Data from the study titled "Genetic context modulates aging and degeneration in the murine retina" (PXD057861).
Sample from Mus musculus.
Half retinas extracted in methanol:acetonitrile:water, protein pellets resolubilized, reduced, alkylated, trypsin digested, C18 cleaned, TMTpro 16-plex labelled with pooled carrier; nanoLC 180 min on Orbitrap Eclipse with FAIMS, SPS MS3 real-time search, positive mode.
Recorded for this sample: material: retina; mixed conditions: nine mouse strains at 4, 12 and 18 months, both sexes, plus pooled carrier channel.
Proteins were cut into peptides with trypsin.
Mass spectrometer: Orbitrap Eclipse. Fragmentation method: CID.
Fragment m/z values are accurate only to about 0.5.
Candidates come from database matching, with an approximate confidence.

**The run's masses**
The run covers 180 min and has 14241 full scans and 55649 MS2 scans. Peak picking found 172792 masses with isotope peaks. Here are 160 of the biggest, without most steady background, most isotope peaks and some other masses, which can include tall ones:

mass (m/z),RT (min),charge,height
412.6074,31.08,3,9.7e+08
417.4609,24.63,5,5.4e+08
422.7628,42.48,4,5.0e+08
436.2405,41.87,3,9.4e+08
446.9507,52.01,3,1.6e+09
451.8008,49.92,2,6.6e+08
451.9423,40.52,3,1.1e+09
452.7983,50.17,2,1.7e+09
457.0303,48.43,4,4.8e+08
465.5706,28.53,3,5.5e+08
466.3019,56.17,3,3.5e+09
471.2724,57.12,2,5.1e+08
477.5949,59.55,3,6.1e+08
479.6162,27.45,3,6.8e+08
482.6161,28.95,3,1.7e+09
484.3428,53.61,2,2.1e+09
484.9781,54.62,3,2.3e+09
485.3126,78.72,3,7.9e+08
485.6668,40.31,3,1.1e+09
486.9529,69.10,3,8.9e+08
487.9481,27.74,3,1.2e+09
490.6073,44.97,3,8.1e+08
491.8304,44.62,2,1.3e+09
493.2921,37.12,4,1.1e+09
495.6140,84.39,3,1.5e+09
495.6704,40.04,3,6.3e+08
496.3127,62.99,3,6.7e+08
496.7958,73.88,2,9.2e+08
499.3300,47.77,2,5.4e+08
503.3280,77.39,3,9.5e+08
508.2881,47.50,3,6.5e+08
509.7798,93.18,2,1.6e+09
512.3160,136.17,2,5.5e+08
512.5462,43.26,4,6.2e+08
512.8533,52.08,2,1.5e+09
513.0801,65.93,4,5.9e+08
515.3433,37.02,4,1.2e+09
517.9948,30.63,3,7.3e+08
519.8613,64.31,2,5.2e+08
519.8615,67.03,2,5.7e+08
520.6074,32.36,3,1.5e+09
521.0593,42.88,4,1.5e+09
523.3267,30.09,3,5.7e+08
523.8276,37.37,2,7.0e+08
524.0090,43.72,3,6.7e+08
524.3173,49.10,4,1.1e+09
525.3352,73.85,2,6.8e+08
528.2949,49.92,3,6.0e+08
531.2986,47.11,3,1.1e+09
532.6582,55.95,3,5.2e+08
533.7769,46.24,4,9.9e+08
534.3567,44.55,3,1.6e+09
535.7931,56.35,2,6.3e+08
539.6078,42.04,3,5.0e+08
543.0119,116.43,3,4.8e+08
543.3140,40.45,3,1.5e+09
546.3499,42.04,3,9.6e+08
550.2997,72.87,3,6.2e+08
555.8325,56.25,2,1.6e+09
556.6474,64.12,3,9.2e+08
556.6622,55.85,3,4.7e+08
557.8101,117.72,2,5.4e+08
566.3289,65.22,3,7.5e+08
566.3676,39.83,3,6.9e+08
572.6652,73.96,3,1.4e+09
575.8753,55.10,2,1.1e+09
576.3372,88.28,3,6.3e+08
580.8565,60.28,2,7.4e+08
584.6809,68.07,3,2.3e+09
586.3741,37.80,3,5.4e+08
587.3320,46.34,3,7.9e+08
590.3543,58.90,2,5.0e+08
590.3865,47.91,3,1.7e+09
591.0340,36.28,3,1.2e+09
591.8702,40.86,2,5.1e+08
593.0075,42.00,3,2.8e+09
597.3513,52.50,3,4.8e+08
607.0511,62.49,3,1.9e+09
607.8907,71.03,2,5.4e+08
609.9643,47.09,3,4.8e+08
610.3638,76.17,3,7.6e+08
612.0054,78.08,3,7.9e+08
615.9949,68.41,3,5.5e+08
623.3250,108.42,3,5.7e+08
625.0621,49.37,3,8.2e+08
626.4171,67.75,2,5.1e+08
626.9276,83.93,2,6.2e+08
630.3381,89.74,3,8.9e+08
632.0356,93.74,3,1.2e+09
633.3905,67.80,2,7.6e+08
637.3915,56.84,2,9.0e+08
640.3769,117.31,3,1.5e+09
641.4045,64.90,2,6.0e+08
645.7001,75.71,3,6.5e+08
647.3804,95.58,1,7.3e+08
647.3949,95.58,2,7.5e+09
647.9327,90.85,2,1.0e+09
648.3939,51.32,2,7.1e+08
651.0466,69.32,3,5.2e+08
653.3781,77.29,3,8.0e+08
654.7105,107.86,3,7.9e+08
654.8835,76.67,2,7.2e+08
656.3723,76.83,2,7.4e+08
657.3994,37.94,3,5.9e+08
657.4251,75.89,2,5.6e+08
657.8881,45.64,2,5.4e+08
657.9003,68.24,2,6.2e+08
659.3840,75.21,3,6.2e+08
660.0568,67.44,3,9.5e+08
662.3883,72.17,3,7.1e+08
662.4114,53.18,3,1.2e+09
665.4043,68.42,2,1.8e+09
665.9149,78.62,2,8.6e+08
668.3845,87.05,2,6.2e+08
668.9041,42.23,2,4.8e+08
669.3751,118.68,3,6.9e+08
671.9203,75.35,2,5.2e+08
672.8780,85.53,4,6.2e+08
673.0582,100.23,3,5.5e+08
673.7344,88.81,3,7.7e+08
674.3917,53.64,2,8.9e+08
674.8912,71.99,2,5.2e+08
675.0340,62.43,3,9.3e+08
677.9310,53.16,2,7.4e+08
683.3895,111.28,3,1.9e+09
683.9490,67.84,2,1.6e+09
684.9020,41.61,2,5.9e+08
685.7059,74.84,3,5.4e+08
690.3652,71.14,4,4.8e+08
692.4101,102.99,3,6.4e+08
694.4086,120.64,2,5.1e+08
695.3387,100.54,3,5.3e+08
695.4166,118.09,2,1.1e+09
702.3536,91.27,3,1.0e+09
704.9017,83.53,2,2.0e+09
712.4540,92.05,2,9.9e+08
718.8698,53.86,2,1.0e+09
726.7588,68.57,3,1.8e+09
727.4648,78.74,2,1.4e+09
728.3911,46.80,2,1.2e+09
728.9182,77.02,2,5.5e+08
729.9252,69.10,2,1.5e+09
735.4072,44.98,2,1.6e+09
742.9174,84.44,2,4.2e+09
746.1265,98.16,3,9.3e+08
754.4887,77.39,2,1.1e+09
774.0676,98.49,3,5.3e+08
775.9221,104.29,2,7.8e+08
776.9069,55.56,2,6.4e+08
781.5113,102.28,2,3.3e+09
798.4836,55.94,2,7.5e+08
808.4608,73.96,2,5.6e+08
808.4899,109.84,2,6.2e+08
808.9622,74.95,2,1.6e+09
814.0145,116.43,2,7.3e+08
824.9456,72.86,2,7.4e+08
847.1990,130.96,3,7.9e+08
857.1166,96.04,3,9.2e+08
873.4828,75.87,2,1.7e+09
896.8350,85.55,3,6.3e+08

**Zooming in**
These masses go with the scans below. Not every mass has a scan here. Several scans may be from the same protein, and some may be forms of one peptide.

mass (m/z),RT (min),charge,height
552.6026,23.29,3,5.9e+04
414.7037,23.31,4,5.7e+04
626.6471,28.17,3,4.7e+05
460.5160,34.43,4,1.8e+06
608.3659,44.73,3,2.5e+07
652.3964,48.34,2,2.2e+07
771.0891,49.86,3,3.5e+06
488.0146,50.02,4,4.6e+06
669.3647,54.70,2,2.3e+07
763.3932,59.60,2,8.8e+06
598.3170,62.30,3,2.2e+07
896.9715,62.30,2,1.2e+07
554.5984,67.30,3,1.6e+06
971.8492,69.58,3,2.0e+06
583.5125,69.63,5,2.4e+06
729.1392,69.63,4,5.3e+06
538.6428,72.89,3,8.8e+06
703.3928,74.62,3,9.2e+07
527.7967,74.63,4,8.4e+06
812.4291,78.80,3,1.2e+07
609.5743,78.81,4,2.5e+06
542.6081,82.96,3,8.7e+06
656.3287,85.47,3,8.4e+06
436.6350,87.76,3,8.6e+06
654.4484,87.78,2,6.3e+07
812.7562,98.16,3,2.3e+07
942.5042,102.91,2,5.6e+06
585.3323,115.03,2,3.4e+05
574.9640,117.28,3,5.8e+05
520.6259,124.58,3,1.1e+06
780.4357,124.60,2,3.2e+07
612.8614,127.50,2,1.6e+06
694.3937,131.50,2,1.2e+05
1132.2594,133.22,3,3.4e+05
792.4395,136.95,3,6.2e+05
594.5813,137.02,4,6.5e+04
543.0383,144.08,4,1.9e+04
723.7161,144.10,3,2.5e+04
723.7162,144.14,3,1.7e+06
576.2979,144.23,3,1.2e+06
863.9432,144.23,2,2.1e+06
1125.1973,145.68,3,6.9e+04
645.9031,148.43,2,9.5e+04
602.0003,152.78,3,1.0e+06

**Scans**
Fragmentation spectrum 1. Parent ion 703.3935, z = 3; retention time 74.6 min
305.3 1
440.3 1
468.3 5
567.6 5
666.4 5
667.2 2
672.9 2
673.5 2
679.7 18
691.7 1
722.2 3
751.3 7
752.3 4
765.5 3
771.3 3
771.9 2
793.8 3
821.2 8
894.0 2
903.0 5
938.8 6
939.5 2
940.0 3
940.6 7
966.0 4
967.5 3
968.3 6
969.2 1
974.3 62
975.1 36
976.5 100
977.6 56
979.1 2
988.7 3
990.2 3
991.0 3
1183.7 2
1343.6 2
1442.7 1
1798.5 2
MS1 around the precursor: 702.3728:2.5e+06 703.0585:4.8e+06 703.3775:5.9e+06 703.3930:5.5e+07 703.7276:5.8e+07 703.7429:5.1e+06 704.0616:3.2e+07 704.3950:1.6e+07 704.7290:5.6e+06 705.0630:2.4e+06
Rank 1: [TMTpro]-YVVVC[Carbamidomethyl]K[TMTpro]PMSNFR - probable, 90%
Annotated peaks: 751.3 -> y6; 1183.7 -> y7; 1343.6 -> y8; 1442.7 -> y9; 722.2 -> y9++; 771.3 -> y10++; 821.2 -> y11++; 468.3 -> b1; 666.4 -> b3; 765.5 -> b4; 679.7 -> b6++; 894.0 -> b10++; 967.5 -> b11++; 667.2 -> b3 isotope; 752.3 -> y6 isotope

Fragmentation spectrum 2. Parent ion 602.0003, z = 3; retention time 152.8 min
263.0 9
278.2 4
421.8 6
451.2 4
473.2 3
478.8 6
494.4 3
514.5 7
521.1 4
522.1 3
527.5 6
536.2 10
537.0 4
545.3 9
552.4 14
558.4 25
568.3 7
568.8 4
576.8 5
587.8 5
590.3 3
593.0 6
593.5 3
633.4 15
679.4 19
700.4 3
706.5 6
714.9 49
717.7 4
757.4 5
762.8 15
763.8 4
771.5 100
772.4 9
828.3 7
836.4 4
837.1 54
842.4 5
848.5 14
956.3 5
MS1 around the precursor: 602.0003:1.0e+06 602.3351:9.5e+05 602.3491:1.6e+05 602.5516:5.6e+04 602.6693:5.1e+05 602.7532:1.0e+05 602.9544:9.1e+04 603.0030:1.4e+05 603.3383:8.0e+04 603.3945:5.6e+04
Rank 1: [TMTpro]-SSSIYNPVIYIML - probable, 90%
Annotated peaks: 263.0 -> y2; 848.5 -> y7; 679.4 -> b4; 842.4 -> b5; 956.3 -> b6; 478.8 -> b6++; 576.8 -> b8++; 633.4 -> b9++; 714.9 -> b10++; 771.5 -> b11++; 837.1 -> b12++; 451.2 -> a2; 762.8 -> b11-H2O++ or b11-NH3++

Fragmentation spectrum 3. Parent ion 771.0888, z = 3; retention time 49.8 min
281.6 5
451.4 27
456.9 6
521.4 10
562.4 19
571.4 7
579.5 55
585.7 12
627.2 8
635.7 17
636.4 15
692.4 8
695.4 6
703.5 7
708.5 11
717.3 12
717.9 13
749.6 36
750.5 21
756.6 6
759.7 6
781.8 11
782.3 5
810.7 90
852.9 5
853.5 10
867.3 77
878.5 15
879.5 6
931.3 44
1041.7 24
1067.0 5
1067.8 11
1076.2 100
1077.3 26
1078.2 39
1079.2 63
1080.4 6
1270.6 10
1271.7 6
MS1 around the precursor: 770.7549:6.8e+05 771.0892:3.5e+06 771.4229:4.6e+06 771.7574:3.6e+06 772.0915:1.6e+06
Rank 1: [TMTpro]-RPQPEEGATYEGIQK[TMTpro] - secure, 99%
Annotated peaks: 451.4 -> y1; 579.5 -> y2; 692.4 -> y3; 749.6 -> y4; 878.5 -> y5; 456.9 -> b5++; 585.7 -> b8++; 717.3 -> b10++; 781.8 -> b11++; 810.7 -> b12++; 867.3 -> b13++; 931.3 -> b14++; 562.4 -> y2-NH3; 708.5 -> b10-H2O++; 521.4 -> b6++ or y6++; 635.7 -> b9++ or y9++; 1041.7 -> y6 or b6; 1270.6 -> y9 or b9; 750.5 -> y4 isotope; 879.5 -> y5 isotope

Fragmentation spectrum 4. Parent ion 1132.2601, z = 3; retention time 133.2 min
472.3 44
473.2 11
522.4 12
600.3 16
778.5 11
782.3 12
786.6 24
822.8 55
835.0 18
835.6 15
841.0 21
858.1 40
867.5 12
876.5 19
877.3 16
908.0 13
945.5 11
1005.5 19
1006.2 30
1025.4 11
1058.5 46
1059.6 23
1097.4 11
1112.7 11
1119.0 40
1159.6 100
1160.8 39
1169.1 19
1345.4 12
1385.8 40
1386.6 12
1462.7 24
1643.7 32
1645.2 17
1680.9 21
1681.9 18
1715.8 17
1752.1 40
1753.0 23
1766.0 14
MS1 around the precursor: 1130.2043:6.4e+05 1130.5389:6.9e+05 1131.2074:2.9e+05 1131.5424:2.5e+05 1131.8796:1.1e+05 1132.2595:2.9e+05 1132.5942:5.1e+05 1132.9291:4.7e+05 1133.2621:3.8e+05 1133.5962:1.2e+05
Rank 1: [TMTpro]-NDTFYLTPEPVVAPNSPIWYSVQPISR - probable, 90%
Annotated peaks: 472.3 -> y4; 600.3 -> y5; 786.6 -> y7; 1643.7 -> y14; 822.8 -> y14++; 858.1 -> y15++; 1005.5 -> y18++; 1119.0 -> y20++; 1169.1 -> y21++; 782.3 -> b4; 945.5 -> b5; 1058.5 -> b6; 1159.6 -> b7; 1385.8 -> b9; 1680.9 -> b12; 841.0 -> b12++; 1752.1 -> b13; 876.5 -> b13++; 1025.4 -> b16++; 1462.7 -> b23++; 867.5 -> b13-H2O++; 473.2 -> y4 isotope; 1059.6 -> b6 isotope; 1160.8 -> b7 isotope; 1386.6 -> b9 isotope; 1681.9 -> b12 isotope; 1753.0 -> b13 isotope

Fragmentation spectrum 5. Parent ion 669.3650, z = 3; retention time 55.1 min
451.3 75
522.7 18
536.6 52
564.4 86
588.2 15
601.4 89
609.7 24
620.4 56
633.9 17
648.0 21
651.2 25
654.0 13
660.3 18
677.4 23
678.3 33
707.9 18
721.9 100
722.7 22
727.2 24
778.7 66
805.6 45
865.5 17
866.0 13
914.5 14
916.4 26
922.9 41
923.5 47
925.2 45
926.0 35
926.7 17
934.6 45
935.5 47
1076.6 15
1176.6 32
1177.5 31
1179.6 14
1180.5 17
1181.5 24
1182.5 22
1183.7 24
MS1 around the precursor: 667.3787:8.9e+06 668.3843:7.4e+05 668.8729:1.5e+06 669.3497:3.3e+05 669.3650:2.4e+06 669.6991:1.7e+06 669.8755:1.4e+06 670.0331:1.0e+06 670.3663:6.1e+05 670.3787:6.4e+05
Rank 1: [TMTpro]-VC[Carbamidomethyl]NPC[Carbamidomethyl]HEQLIK[TMTpro] - secure, 99%
Annotated peaks: 451.3 -> y1; 564.4 -> y2; 677.4 -> y3; 805.6 -> y4; 934.6 -> y5; 678.3 -> b3; 935.5 -> b5; 601.4 -> b7++; 778.7 -> b10++; 660.3 -> b3-H2O; 536.6 -> y6++ or b6++; 721.9 -> y9++ or b9++

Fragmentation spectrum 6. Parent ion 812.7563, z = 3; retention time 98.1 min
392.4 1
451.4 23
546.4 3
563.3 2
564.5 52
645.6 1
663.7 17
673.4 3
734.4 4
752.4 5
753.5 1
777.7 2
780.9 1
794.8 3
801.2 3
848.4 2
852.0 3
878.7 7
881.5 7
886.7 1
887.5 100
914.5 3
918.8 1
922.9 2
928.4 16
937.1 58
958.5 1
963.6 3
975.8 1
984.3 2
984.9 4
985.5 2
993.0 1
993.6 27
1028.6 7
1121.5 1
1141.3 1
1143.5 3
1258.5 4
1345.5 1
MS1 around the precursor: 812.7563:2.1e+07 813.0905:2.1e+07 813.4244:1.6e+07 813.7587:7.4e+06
Rank 1: [TMTpro]-SFNVEFDDSQDNAVLK[TMTpro] - secure, 99%
Annotated peaks: 451.4 -> y1; 564.5 -> y2; 663.7 -> y3; 848.4 -> y5; 963.6 -> y6; 752.4 -> b4; 881.5 -> b5; 1028.6 -> b6; 1143.5 -> b7; 1258.5 -> b8; 673.4 -> b9++; 794.8 -> b11++; 852.0 -> b12++; 887.5 -> b13++; 937.1 -> b14++; 993.6 -> b15++; 878.7 -> b13-H2O++; 928.4 -> b14-H2O++ or b14-NH3++; 753.5 -> b4 isotope

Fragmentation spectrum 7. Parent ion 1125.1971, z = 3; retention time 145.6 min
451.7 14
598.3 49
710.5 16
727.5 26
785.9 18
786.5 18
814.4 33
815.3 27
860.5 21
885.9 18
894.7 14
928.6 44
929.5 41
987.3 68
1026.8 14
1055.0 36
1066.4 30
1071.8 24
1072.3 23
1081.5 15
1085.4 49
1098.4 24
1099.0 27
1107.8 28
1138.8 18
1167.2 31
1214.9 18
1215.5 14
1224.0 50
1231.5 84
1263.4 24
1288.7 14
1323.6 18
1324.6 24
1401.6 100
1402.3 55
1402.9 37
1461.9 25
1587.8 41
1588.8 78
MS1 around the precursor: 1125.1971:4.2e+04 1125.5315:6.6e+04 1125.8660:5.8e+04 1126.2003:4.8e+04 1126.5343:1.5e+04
Rank 1: [TMTpro]-WDEDSFFGLWDTNDDQGLNSEFK[TMTpro] - secure, 99%
Annotated peaks: 598.3 -> y2; 727.5 -> y3; 814.4 -> y4; 928.6 -> y5; 1098.4 -> y7; 785.9 -> y11++; 987.3 -> y14++; 1071.8 -> y16++; 1231.5 -> b7; 1288.7 -> b8; 1401.6 -> b9; 1587.8 -> b10; 1138.8 -> b16++; 1167.2 -> b17++; 1224.0 -> b18++; 1461.9 -> b22++; 1081.5 -> y7-NH3; 1323.6 -> y9-H2O; 1066.4 -> b6-H2O

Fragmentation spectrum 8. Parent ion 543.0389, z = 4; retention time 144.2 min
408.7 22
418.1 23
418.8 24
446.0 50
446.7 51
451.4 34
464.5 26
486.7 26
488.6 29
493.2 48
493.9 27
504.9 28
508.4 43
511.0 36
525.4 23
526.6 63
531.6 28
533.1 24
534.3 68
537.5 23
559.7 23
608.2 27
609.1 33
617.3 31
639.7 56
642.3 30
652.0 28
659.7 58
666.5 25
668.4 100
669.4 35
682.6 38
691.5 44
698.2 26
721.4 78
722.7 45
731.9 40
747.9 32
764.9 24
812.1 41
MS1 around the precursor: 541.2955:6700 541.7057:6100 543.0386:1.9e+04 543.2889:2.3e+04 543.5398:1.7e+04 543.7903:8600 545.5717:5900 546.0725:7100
Rank 1: [TMTpro]-LMGDLGQLTFLEWDAR - probable, 90%
Annotated peaks: 639.7 -> y10++; 668.4 -> y11++; 721.4 -> b4; 617.3 -> b9++; 747.9 -> b11++; 812.1 -> b12++

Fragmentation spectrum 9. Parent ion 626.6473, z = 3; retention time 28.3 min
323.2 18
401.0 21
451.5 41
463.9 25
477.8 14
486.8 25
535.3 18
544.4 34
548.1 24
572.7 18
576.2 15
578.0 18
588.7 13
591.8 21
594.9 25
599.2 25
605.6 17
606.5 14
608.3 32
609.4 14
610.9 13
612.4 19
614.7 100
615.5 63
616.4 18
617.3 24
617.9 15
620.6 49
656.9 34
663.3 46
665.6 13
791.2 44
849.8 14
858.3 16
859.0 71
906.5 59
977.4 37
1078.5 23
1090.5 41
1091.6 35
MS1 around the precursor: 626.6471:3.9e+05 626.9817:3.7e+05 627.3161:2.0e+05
Rank 1: [TMTpro]-TGLSHTADGADGQTSR - secure, 99%
Annotated peaks: 548.1 -> y5; 791.2 -> y8; 906.5 -> y9; 977.4 -> y10; 1078.5 -> y11; 576.2 -> b3; 401.0 -> b5++; 451.5 -> b6++; 486.8 -> b7++; 544.4 -> b8++; 572.7 -> b9++; 665.6 -> b11++; 535.3 -> b8-H2O++; 656.9 -> b11-H2O++; 599.2 -> b10-H2O++ or y12-H2O++; 608.3 -> y12++ or b10++; 663.3 -> y6 or b4; 620.6 -> prec-H2O+++

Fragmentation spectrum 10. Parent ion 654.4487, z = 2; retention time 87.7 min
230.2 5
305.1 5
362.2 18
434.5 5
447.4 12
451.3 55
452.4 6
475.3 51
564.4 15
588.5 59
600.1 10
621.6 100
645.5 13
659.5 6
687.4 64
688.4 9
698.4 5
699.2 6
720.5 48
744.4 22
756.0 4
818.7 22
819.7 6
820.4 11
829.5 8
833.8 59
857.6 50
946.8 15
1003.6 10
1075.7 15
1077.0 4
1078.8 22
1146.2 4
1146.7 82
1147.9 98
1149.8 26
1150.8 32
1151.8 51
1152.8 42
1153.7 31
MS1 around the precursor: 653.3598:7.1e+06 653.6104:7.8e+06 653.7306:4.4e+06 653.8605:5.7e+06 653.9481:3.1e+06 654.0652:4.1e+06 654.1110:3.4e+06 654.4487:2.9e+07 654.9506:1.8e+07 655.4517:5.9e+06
Rank 1: [TMTpro]-GILVGIK[TMTpro] - secure, 99%
Annotated peaks: 451.3 -> y1; 564.4 -> y2; 621.6 -> y3; 720.5 -> y4; 833.8 -> y5; 946.8 -> y6; 362.2 -> b1; 475.3 -> b2; 588.5 -> b3; 687.4 -> b4; 744.4 -> b5; 857.6 -> b6; 434.5 -> y1-NH3; 447.4 -> a2; 659.5 -> a4; 829.5 -> a6; 645.5 -> prec-H2O++; 452.4 -> y1 isotope; 688.4 -> b4 isotope

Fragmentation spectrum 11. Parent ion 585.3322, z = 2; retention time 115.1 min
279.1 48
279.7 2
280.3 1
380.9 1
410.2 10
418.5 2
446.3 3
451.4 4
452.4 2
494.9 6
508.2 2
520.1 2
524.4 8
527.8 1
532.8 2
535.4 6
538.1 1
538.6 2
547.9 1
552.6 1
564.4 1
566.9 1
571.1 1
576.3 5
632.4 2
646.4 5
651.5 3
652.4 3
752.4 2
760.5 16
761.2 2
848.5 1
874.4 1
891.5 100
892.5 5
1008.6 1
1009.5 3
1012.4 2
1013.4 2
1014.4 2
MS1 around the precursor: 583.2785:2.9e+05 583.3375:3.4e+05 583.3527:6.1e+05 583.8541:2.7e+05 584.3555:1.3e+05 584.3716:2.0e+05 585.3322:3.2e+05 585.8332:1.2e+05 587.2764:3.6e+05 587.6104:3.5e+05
Rank 1: [TMTpro]-LTLQMPY - secure, 99%
Annotated peaks: 279.1 -> y2; 410.2 -> y3; 651.5 -> y5; 632.4 -> b3; 760.5 -> b4; 891.5 -> b5; 576.3 -> prec-H2O++; 892.5 -> b5 isotope

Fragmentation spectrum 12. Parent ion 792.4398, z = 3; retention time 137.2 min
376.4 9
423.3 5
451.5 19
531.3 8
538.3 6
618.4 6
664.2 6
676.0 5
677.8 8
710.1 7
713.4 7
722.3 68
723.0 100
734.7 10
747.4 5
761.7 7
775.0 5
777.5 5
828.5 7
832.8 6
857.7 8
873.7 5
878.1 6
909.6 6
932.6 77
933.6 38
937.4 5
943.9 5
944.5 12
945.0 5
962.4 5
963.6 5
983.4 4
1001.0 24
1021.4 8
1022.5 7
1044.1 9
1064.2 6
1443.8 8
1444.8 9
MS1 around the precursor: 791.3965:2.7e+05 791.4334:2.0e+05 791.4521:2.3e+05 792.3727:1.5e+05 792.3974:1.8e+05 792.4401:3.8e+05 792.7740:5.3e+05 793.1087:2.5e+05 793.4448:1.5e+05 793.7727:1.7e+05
Rank 1: [TMTpro]-IISWQPPEVIQQYLSGGR - probable, 90%
Annotated peaks: 376.4 -> y4; 1021.4 -> y9; 1443.8 -> y13; 722.3 -> y13++; 531.3 -> b2; 618.4 -> b3; 932.6 -> b5; 677.8 -> b9++; 734.7 -> b10++; 944.5 -> b13++; 1001.0 -> b14++; 1044.1 -> b15++; 713.4 -> y13-H2O++; 777.5 -> y14-H2O++; 933.6 -> b5 isotope; 1444.8 -> y13 isotope

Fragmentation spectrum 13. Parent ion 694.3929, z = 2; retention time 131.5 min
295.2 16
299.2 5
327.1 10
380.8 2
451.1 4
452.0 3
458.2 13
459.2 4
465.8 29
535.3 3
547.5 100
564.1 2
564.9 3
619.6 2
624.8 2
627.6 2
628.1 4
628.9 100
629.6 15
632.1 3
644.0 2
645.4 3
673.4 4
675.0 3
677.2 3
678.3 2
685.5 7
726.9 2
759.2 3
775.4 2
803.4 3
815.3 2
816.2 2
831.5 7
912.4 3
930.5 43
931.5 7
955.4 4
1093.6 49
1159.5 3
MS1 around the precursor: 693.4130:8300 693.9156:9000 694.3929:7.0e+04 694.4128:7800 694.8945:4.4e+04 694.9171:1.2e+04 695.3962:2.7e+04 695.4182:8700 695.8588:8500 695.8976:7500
Rank 1: [TMTpro]-QVLDAVYYL - secure, 99%
Annotated peaks: 295.2 -> y2; 458.2 -> y3; 955.4 -> y8; 645.4 -> b3; 831.5 -> b5; 930.5 -> b6; 1093.6 -> b7; 803.4 -> a5; 685.5 -> prec-H2O++; 459.2 -> y3 isotope; 931.5 -> b6 isotope

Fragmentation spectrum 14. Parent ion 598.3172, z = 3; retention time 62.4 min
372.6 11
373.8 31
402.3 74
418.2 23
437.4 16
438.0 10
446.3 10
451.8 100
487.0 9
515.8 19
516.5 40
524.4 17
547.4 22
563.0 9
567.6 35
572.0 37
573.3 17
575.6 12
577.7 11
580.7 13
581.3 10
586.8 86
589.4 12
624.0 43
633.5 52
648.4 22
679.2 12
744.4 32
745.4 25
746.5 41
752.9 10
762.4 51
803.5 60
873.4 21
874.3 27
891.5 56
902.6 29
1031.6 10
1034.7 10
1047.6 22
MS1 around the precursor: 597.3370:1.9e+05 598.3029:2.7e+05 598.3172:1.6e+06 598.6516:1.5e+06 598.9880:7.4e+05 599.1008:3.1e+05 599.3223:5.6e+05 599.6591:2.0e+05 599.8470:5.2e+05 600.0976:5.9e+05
Rank 1: [TMTpro]-LSQIGVENTEENR - secure, 99%
Annotated peaks: 418.2 -> y3; 547.4 -> y4; 648.4 -> y5; 762.4 -> y6; 891.5 -> y7; 446.3 -> y7++; 1047.6 -> y9; 524.4 -> y9++; 580.7 -> y10++; 633.5 -> b3; 746.5 -> b4; 803.5 -> b5; 902.6 -> b6; 451.8 -> b6++; 1031.6 -> b7; 516.5 -> b7++; 624.0 -> b9++; 752.9 -> b11++; 437.4 -> y7-H2O++

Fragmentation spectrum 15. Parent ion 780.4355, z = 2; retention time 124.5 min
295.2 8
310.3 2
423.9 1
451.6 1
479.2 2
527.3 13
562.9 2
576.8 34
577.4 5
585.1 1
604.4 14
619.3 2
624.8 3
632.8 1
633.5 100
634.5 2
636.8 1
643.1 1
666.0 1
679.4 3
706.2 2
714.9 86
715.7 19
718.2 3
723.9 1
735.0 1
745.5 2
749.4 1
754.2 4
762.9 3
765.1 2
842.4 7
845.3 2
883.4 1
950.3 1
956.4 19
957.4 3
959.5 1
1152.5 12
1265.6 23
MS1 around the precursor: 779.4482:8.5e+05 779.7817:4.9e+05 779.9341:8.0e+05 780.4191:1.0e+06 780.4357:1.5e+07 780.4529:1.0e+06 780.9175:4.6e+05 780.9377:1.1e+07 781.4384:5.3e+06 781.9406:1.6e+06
Relative to scan 2, this peptide measures about 244.12 Da lighter. The peaks in common include scan 2's b4, b5 and b6. Moved by the same mass: that scan's y7 to 604.4 (y5 here).
Rank 1: [TMTpro]-SSSIYNPVIYI - secure, 99%
Annotated peaks: 295.2 -> y2; 604.4 -> y5; 718.2 -> y6; 479.2 -> b2; 679.4 -> b4; 842.4 -> b5; 956.4 -> b6; 1152.5 -> b8; 1265.6 -> b9; 957.4 -> b6 isotope

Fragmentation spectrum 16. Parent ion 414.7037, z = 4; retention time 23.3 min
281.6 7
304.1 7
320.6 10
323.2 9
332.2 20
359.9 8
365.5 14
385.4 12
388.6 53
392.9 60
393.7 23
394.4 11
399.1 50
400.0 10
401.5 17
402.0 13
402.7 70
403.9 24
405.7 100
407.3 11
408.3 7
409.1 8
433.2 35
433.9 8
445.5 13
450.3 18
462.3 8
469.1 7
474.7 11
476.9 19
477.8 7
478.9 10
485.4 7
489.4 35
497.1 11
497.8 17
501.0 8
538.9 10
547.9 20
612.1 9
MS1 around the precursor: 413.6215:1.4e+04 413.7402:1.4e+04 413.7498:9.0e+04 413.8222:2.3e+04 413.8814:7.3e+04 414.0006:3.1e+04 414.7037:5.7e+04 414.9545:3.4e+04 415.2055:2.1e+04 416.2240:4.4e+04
Rank 1: [TMTpro]-HHLDGETEEER - probable, 90%
Annotated peaks: 304.1 -> y2; 433.2 -> y3; 281.6 -> y4++; 405.7 -> y10+++; 547.9 -> b7++; 332.2 -> y5++ or b6+++

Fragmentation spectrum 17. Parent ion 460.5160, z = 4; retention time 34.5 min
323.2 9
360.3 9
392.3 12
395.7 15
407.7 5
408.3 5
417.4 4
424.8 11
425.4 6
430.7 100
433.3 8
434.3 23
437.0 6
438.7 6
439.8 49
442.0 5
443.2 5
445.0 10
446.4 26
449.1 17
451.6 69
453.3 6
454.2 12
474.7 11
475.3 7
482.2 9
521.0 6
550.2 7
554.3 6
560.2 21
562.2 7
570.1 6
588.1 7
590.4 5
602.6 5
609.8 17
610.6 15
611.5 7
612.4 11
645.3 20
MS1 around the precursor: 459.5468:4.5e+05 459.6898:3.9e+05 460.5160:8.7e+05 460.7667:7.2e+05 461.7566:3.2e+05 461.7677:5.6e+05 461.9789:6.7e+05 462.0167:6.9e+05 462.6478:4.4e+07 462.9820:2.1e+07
Rank 1: [TMTpro]-FVENHMGVAVK[TMTpro] - favoured, 80%
Annotated peaks: 451.6 -> y1; 430.7 -> y9+++; 560.2 -> b7++; 609.8 -> b8++; 434.3 -> y1-NH3; 645.3 -> b9++ or y9++

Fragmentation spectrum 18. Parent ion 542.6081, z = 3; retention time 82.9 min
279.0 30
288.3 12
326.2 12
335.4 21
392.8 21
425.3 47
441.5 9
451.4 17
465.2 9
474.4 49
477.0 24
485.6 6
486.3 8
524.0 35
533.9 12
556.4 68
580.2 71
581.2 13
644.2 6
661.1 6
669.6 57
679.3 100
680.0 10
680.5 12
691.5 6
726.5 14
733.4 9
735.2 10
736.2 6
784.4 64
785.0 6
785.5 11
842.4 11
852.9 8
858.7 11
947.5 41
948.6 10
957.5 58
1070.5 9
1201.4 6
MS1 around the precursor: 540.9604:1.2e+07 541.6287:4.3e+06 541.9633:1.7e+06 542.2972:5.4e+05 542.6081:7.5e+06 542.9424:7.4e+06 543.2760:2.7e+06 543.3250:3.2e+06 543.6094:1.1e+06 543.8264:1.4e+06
Rank 1: [TMTpro]-C[Carbamidomethyl]DVYDIMHLR - secure, 99%
Annotated peaks: 288.3 -> y2; 425.3 -> y3; 556.4 -> y4; 279.0 -> y4++; 335.4 -> y5++; 784.4 -> y6; 392.8 -> y6++; 947.5 -> y7; 474.4 -> y7++; 524.0 -> y8++; 465.2 -> b1; 580.2 -> b2; 679.3 -> b3; 842.4 -> b4; 957.5 -> b5; 1070.5 -> b6; 1201.4 -> b7; 726.5 -> b9++; 669.6 -> y5 or b8++; 948.6 -> y7 isotope

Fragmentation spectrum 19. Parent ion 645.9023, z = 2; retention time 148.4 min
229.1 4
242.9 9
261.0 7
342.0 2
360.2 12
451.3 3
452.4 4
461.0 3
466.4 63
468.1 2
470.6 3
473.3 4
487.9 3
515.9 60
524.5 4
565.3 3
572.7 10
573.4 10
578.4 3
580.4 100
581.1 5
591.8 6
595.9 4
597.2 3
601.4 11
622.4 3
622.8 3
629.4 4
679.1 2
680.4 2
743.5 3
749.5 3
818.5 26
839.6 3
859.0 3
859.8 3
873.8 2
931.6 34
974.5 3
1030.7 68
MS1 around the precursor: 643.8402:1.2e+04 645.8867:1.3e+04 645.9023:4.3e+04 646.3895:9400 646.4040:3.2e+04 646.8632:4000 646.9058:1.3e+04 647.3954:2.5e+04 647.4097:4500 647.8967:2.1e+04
Rank 1: [TMTpro]-FLGPVIVEI - secure, 99%
Annotated peaks: 360.2 -> y3; 473.3 -> y4; 839.6 -> y8; 452.4 -> b1; 565.3 -> b2; 622.4 -> b3; 818.5 -> b5; 931.6 -> b6; 1030.7 -> b7

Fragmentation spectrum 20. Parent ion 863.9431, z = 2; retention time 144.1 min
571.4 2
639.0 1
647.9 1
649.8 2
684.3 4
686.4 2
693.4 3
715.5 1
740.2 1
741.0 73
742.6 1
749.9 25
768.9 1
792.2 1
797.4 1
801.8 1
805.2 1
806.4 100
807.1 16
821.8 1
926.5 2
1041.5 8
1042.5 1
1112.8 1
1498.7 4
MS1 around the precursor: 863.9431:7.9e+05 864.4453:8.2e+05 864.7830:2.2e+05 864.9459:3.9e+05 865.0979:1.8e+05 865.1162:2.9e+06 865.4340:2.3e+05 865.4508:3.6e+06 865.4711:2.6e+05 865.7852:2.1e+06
Rank 1: [TMTpro]-AAFANFDPC[Carbamidomethyl]SLLP - probable, 90%
Annotated peaks: 926.5 -> b6; 1041.5 -> b7; 1498.7 -> b11; 571.4 -> y5-H2O; 1042.5 -> b7 isotope

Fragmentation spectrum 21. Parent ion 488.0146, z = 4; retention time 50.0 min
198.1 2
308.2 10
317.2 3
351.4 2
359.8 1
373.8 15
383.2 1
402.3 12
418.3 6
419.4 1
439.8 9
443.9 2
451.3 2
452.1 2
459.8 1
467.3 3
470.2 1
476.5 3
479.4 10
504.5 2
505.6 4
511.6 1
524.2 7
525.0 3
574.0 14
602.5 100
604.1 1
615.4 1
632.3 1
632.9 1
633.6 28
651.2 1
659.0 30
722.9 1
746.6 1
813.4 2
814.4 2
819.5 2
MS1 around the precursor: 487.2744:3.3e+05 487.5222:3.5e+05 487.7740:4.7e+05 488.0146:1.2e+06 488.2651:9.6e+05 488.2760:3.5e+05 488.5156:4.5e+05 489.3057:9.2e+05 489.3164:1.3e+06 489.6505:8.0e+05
Compared with scan 14, this peptide measures about 156.10 Da heavier. Shared peaks include that scan's b3. Moved by the same mass, divided by the ion's charge: scan 14's y7++ to 524.2 (y8++ here), y9++ to 602.5 (y10++ here), y10++ to 659.0 (y11++ here).
Rank 1: [TMTpro]-LSQIGVENTEENRR - secure, 99%
Annotated peaks: 524.2 -> y8++; 574.0 -> y9++; 602.5 -> y10++; 659.0 -> y11++; 439.8 -> y11+++; 418.3 -> b1; 633.6 -> b3; 373.8 -> b4++; 402.3 -> y10+++ or b5++; 419.4 -> b1 isotope

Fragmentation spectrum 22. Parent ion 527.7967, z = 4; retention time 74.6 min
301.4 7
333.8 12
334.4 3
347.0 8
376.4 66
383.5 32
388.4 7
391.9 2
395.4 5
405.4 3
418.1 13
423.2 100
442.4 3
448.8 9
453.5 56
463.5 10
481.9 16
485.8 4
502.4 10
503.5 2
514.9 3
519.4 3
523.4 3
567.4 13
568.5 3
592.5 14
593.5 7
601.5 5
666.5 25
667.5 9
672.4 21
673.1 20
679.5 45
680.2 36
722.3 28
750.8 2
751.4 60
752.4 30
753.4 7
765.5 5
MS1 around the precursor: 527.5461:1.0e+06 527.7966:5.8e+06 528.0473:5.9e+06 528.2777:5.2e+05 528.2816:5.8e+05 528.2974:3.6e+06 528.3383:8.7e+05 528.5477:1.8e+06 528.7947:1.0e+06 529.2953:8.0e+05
Same neutral mass as scan 1, in a different charge state and at about the same time. The peaks in common include that scan's b3, b4, b6++, y6 and y9++.
Rank 1: [TMTpro]-YVVVC[Carbamidomethyl]K[TMTpro]PMSNFR - secure, 99%
Annotated peaks: 751.4 -> y6; 376.4 -> y6++; 592.5 -> y7++; 672.4 -> y8++; 448.8 -> y8+++; 722.3 -> y9++; 481.9 -> y9+++; 567.4 -> b2; 666.5 -> b3; 333.8 -> b3++; 765.5 -> b4; 383.5 -> b4++; 463.5 -> b5++; 679.5 -> b6++; 568.5 -> b2 isotope; 667.5 -> b3 isotope; 752.4 -> y6 isotope

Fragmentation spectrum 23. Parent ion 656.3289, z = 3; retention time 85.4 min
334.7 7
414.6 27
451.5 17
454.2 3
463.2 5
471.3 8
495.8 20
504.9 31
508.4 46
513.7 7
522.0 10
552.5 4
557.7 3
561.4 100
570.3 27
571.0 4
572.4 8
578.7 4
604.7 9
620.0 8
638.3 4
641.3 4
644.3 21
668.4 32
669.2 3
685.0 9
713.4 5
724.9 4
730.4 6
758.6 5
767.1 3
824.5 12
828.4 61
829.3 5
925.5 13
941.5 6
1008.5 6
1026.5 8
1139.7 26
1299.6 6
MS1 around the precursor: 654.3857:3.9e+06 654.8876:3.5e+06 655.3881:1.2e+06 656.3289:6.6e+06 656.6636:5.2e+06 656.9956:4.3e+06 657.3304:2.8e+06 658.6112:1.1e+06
Rank 1: [TMTpro]-N[Deamidated]C[Carbamidomethyl]MLTTLC[Carbamidomethyl]C[Carbamidomethyl]GK[TMTpro] - probable, 95%
Annotated peaks: 451.5 -> y1; 508.4 -> y2; 668.4 -> y3; 334.7 -> y3++; 828.4 -> y4; 414.6 -> y4++; 941.5 -> y5; 471.3 -> y5++; 522.0 -> y6++; 572.4 -> y7++; 824.5 -> b4; 925.5 -> b5; 1026.5 -> b6; 513.7 -> b6++; 1139.7 -> b7; 570.3 -> b7++; 1299.6 -> b8; 730.4 -> b9++; 620.0 -> y8-H2O++; 454.2 -> b5-H2O++; 1008.5 -> b6-H2O; 504.9 -> b6-H2O++; 561.4 -> b7-H2O++; 641.3 -> b8-H2O++; 669.2 -> y3 isotope; 829.3 -> y4 isotope

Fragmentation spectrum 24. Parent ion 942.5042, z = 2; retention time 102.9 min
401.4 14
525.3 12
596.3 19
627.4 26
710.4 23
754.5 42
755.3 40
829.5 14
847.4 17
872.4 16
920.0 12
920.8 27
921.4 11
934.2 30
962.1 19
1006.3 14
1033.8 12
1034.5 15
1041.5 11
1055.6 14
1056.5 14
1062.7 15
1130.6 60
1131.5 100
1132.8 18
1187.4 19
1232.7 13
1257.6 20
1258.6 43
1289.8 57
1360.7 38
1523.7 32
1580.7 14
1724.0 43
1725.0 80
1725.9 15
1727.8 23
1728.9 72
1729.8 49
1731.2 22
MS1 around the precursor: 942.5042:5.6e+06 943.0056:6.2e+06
Rank 1: [TMTpro]-GYAGTPGFMAPELLR - secure, 99%
Annotated peaks: 401.4 -> y3; 627.4 -> y5; 829.5 -> y7; 1130.6 -> y10; 525.3 -> b2; 596.3 -> b3; 754.5 -> b5; 1055.6 -> b8; 1257.6 -> b10

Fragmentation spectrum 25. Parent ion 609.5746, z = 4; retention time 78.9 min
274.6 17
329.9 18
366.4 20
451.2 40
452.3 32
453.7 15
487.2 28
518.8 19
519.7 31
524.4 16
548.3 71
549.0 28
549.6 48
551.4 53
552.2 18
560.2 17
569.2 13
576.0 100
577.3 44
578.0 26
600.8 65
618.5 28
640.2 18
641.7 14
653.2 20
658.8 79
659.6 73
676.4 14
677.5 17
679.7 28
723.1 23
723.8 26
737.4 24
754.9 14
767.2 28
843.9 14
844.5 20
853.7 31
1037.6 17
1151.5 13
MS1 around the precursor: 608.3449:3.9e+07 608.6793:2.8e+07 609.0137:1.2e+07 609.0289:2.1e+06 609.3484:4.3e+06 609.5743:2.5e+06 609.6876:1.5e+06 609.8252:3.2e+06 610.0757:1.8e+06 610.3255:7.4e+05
Rank 1: [TMTpro]-VTLLDGSEYGC[Carbamidomethyl]DVDK[TMTpro]R - secure, 99%
Annotated peaks: 549.0 -> y6++; 577.3 -> y7++; 658.8 -> y8++; 723.8 -> y9++; 767.2 -> y10++; 569.2 -> y12+++; 618.5 -> b3; 560.2 -> b8++; 641.7 -> b9++; 843.9 -> y12-H2O++; 551.4 -> b8-H2O++

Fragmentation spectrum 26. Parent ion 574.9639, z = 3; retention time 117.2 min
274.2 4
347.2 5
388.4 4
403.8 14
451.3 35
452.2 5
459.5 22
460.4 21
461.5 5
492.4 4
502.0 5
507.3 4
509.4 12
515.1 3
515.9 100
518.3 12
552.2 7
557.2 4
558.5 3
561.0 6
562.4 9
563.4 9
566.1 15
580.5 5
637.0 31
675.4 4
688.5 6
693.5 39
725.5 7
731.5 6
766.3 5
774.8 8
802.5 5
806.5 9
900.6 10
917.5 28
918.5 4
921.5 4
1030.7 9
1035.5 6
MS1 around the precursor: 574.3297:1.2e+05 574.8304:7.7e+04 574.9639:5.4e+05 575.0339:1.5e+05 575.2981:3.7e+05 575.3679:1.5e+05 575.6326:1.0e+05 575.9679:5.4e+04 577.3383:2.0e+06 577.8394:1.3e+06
Rank 1: [TMTpro]-DSWLDNIDWVR - secure, 99%
Annotated peaks: 274.2 -> y2; 460.4 -> y3; 688.5 -> y5; 802.5 -> y6; 917.5 -> y7; 459.5 -> y7++; 1030.7 -> y8; 515.9 -> y8++; 507.3 -> b2; 693.5 -> b3; 806.5 -> b4; 403.8 -> b4++; 921.5 -> b5; 518.3 -> b6++; 725.5 -> b9++; 900.6 -> y7-NH3; 675.4 -> b3-H2O; 509.4 -> b6-H2O++; 566.1 -> b7-H2O++; 918.5 -> y7 isotope

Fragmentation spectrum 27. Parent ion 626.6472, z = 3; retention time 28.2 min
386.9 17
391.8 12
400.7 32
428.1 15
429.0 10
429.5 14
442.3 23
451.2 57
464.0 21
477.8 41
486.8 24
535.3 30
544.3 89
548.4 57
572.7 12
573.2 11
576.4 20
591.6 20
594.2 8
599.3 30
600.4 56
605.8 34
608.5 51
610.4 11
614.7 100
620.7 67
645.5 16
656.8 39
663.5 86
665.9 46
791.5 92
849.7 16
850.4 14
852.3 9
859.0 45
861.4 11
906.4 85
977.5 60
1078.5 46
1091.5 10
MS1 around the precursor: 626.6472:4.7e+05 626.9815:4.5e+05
Same precursor as scan 9 and at about the same time. The peaks in common include that scan's b8++, b9++, b11++, y5, y8, y9, y10 and y11.
Rank 1: [TMTpro]-TGLSHTADGADGQTSR - secure, 99%
Annotated peaks: 548.4 -> y5; 791.5 -> y8; 906.4 -> y9; 977.5 -> y10; 1078.5 -> y11; 576.4 -> b3; 400.7 -> b5++; 451.2 -> b6++; 486.8 -> b7++; 544.3 -> b8++; 572.7 -> b9++; 665.9 -> b11++; 852.3 -> b15++; 645.5 -> b4-H2O; 535.3 -> b8-H2O++; 599.3 -> y12-H2O++ or b10-H2O++; 608.5 -> y12++ or b10++; 663.5 -> b4 or y6; 620.7 -> prec-H2O+++

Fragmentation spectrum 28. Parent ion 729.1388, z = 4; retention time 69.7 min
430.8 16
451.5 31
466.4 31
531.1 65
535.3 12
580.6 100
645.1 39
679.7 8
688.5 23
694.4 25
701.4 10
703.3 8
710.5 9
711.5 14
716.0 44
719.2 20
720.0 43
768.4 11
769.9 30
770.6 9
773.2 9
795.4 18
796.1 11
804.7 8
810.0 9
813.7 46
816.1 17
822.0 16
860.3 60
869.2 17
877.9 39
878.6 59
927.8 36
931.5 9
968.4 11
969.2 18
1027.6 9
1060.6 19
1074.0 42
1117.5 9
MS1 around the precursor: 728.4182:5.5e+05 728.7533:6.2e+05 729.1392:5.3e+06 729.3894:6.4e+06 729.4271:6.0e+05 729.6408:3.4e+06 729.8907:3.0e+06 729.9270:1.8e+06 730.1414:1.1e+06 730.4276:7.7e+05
Rank 1: [TMTpro]-TEPVEAEVESTPHPQPLSTEK[TMTpro] - secure, 99%
Annotated peaks: 451.5 -> y1; 580.6 -> y2; 768.4 -> y4; 769.9 -> y11++; 813.7 -> y12++; 877.9 -> y13++; 927.8 -> y14++; 1027.6 -> y16++; 535.3 -> b2; 931.5 -> b6; 1060.6 -> b7; 688.5 -> b10++; 968.4 -> b15++; 1074.0 -> b17++; 1117.5 -> b18++; 710.5 -> y10-H2O++; 804.7 -> y12-H2O++; 869.2 -> y13-H2O++; 703.3 -> a4; 679.7 -> b10-H2O++ or y16-H2O+++

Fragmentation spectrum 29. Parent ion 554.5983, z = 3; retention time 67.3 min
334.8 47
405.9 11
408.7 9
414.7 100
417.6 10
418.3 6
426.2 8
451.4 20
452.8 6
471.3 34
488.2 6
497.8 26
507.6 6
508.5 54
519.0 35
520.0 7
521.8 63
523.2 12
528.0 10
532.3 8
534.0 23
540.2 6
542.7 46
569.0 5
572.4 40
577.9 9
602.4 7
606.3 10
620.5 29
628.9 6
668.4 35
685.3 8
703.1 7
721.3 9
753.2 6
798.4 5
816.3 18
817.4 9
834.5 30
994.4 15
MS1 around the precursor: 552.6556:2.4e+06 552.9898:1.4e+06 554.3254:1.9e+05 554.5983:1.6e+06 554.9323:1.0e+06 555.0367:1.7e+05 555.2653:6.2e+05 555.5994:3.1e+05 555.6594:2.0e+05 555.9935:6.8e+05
Relative to scan 23, the neutral mass is about 305.19 Da lighter. Shared peaks include scan 23's y1, y2, y3, y3++, y4++, y5++, y6++ and y7++. Moved by the same mass, divided by the ion's charge: scan 23's b4 to 519.0, b6 to 721.3, b7 to 834.5, b7++ to 417.6, b8 to 994.4.
Rank 1: NC[Carbamidomethyl]MLTTLC[Carbamidomethyl]C[Carbamidomethyl]GK[TMTpro] - secure, 99%
Annotated peaks: 451.4 -> y1; 508.5 -> y2; 668.4 -> y3; 334.8 -> y3++; 414.7 -> y4++; 471.3 -> y5++; 521.8 -> y6++; 572.4 -> y7++; 628.9 -> y8++; 519.0 -> b4; 721.3 -> b6; 834.5 -> b7; 417.6 -> b7++; 994.4 -> b8; 497.8 -> b8++; 577.9 -> b9++; 606.3 -> b10++; 685.3 -> y9-H2O++; 816.3 -> b7-H2O; 408.7 -> b7-H2O++; 405.9 -> b3 or y4-H2O++; 520.0 -> b4 isotope; 817.4 -> b7-H2O isotope

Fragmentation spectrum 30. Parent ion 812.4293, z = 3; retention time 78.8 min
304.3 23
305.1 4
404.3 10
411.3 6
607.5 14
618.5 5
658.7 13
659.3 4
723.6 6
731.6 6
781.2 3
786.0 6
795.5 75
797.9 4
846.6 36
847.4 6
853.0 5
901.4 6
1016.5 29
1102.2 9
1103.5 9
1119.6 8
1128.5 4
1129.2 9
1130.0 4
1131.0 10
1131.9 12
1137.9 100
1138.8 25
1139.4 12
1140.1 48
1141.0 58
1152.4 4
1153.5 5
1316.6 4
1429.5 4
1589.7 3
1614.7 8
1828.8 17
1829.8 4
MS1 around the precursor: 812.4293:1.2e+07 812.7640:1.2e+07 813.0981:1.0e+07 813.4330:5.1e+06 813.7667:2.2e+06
Same neutral mass as scan 25, at another charge and at about the same time. Shared peaks include scan 25's b3, y8++ and y9++.
Rank 1: [TMTpro]-VTLLDGSEYGC[Carbamidomethyl]DVDK[TMTpro]R - secure, 99%
Annotated peaks: 607.5 -> y2; 304.3 -> y2++; 411.3 -> y4++; 1153.5 -> y7; 1316.6 -> y8; 658.7 -> y8++; 723.6 -> y9++; 1589.7 -> y11; 795.5 -> y11++; 853.0 -> y12++; 1016.5 -> y15++; 404.3 -> b1; 618.5 -> b3; 731.6 -> b4; 846.6 -> b5; 1119.6 -> b8; 1614.7 -> b12; 1828.8 -> b14; 1131.0 -> b15++; 847.4 -> b5 isotope; 1829.8 -> b14 isotope

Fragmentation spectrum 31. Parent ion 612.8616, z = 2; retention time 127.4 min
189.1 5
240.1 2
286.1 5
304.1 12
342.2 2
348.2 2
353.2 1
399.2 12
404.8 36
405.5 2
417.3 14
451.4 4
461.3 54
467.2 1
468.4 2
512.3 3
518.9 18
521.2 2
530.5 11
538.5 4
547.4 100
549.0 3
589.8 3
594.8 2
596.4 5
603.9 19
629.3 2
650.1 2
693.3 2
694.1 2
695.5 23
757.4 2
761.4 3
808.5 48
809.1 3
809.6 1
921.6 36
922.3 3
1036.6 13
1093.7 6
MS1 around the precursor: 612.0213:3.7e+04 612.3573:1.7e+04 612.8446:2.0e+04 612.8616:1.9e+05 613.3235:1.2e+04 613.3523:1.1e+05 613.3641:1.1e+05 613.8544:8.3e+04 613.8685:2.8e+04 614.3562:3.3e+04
Rank 1: [TMTpro]-YQVLLDGL - secure, 99%
Annotated peaks: 189.1 -> y2; 304.1 -> y3; 417.3 -> y4; 530.5 -> y5; 757.4 -> y7; 468.4 -> b1; 596.4 -> b2; 695.5 -> b3; 808.5 -> b4; 921.6 -> b5; 1036.6 -> b6; 1093.7 -> b7; 286.1 -> y3-H2O; 399.2 -> y4-H2O; 512.3 -> y5-H2O; 603.9 -> prec-H2O++

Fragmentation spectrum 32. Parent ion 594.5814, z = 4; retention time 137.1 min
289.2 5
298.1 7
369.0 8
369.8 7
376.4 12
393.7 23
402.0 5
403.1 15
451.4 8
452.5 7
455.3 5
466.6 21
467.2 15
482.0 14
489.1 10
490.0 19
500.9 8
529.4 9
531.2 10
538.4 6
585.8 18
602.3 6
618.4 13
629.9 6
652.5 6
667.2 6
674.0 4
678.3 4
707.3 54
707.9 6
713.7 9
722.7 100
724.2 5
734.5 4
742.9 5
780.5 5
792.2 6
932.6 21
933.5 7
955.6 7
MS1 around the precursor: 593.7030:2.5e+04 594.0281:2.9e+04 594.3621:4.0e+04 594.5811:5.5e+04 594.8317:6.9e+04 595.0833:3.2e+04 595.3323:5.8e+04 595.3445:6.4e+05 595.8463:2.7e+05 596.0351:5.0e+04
Same neutral mass as scan 12, at another charge and at about the same time. Shared peaks include scan 12's b2, b3, b5, b10++ and y13++.
Rank 1: [TMTpro]-IISWQPPEVIQQYLSGGR - secure, 99%
Annotated peaks: 289.2 -> y3; 489.1 -> y5; 780.5 -> y7; 674.0 -> y12++; 722.7 -> y13++; 531.2 -> b2; 618.4 -> b3; 932.6 -> b5; 734.5 -> b10++; 933.5 -> b5 isotope

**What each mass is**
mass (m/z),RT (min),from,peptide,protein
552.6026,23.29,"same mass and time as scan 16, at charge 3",[TMTpro]-HHLDGETEEER,Gstm1
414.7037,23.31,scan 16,[TMTpro]-HHLDGETEEER,Gstm1
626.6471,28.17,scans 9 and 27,[TMTpro]-TGLSHTADGADGQTSR,Lage3
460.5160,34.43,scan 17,[TMTpro]-FVENHMGVAVK[TMTpro] (uncertain),"Adss1, if the peptide is right"
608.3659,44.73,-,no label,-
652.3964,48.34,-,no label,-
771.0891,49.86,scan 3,[TMTpro]-RPQPEEGATYEGIQK[TMTpro],Aldh1l1
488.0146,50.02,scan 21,[TMTpro]-LSQIGVENTEENRR,Aldoc
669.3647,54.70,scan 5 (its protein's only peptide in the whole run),[TMTpro]-VC[Carbamidomethyl]NPC[Carbamidomethyl]HEQLIK[TMTpro],Rufy3 (or a close relative) (rests on one peptide)
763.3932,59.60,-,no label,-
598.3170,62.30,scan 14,[TMTpro]-LSQIGVENTEENR,Aldoc
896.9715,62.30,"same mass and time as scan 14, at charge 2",[TMTpro]-LSQIGVENTEENR,Aldoc
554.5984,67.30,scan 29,NC[Carbamidomethyl]MLTTLC[Carbamidomethyl]C[Carbamidomethyl]GK[TMTpro],Rho
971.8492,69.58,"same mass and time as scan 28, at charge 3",[TMTpro]-TEPVEAEVESTPHPQPLSTEK[TMTpro],Epb41l3
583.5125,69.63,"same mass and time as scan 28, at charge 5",[TMTpro]-TEPVEAEVESTPHPQPLSTEK[TMTpro],Epb41l3
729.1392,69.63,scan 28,[TMTpro]-TEPVEAEVESTPHPQPLSTEK[TMTpro],Epb41l3
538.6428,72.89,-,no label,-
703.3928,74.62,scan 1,[TMTpro]-YVVVC[Carbamidomethyl]K[TMTpro]PMSNFR,Rho
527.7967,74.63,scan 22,[TMTpro]-YVVVC[Carbamidomethyl]K[TMTpro]PMSNFR,Rho
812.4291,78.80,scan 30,[TMTpro]-VTLLDGSEYGC[Carbamidomethyl]DVDK[TMTpro]R,Epb41l3
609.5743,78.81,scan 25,[TMTpro]-VTLLDGSEYGC[Carbamidomethyl]DVDK[TMTpro]R,Epb41l3
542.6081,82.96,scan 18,[TMTpro]-C[Carbamidomethyl]DVYDIMHLR,Ndufa9
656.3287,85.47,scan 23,[TMTpro]-N[Deamidated]C[Carbamidomethyl]MLTTLC[Carbamidomethyl]C[Carbamidomethyl]GK[TMTpro],Rho
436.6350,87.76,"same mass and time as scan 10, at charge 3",[TMTpro]-GILVGIK[TMTpro],Aldoc (or a close relative)
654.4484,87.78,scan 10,[TMTpro]-GILVGIK[TMTpro],Aldoc (or a close relative)
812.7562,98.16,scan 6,[TMTpro]-SFNVEFDDSQDNAVLK[TMTpro],Ca2
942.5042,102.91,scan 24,[TMTpro]-GYAGTPGFMAPELLR,Grk1
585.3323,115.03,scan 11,[TMTpro]-LTLQMPY,Aldh1l1
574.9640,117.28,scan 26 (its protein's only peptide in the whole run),[TMTpro]-DSWLDNIDWVR,Cd2bp2 (rests on one peptide)
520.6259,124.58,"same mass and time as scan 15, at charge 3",[TMTpro]-SSSIYNPVIYI,Rho
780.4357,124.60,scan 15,[TMTpro]-SSSIYNPVIYI,Rho
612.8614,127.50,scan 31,[TMTpro]-YQVLLDGL,Atp6v1e1
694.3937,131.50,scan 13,[TMTpro]-QVLDAVYYL,Camk1d
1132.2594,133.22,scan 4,[TMTpro]-NDTFYLTPEPVVAPNSPIWYSVQPISR,Qrich1
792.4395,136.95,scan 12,[TMTpro]-IISWQPPEVIQQYLSGGR,Sec14l2
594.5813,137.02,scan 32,[TMTpro]-IISWQPPEVIQQYLSGGR,Sec14l2
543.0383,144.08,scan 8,[TMTpro]-LMGDLGQLTFLEWDAR,Ndufa9
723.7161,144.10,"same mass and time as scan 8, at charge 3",[TMTpro]-LMGDLGQLTFLEWDAR,Ndufa9
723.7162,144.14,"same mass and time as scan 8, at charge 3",[TMTpro]-LMGDLGQLTFLEWDAR,Ndufa9
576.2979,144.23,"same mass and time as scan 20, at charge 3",[TMTpro]-AAFANFDPC[Carbamidomethyl]SLLP,Ca2
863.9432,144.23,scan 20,[TMTpro]-AAFANFDPC[Carbamidomethyl]SLLP,Ca2
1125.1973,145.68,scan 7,[TMTpro]-WDEDSFFGLWDTNDDQGLNSEFK[TMTpro],Ylpm1
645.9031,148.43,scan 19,[TMTpro]-FLGPVIVEI,Ank2 (or a close relative)
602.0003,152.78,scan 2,[TMTpro]-SSSIYNPVIYIML,Rho

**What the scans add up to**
- Scans 1, 2, 15, 22, 23 and 29: 4 peptides of Rhodopsin (Rho, P15409). These scans cover residues 136-147, 297-309 and 315-325 of its 348 residues.
- Scans 3 and 11: 2 peptides of Cytosolic 10-formyltetrahydrofolate dehydrogenase (Aldh1l1, Q8R0Y6). These scans cover residues 191-205 and 416-422 of its 902 residues.
- Scans 6 and 20: 2 peptides of Carbonic anhydrase 2 (Ca2, P00920). These scans cover residues 65-80 and 173-185 of its 260 residues.
- Scans 8 and 18: 2 peptides of NADH dehydrogenase [ubiquinone] 1 alpha subcomplex subunit 9, mitochondrial (Ndufa9, Q9DC69). These scans cover residues 86-111 of its 377 residues.
- Scans 10, 14 and 21: 3 peptides of Fructose-bisphosphate aldolase C (Aldoc, P05063). These scans cover residues 44-57 and 102-108 of its 363 residues. 1 of the peptides could also come from a close relative.
- Scans 25, 28 and 30: 2 peptides of Band 4.1-like protein 3 (Epb41l3, Q9WV92). These scans cover residues 122-137 and 669-689 of its 929 residues.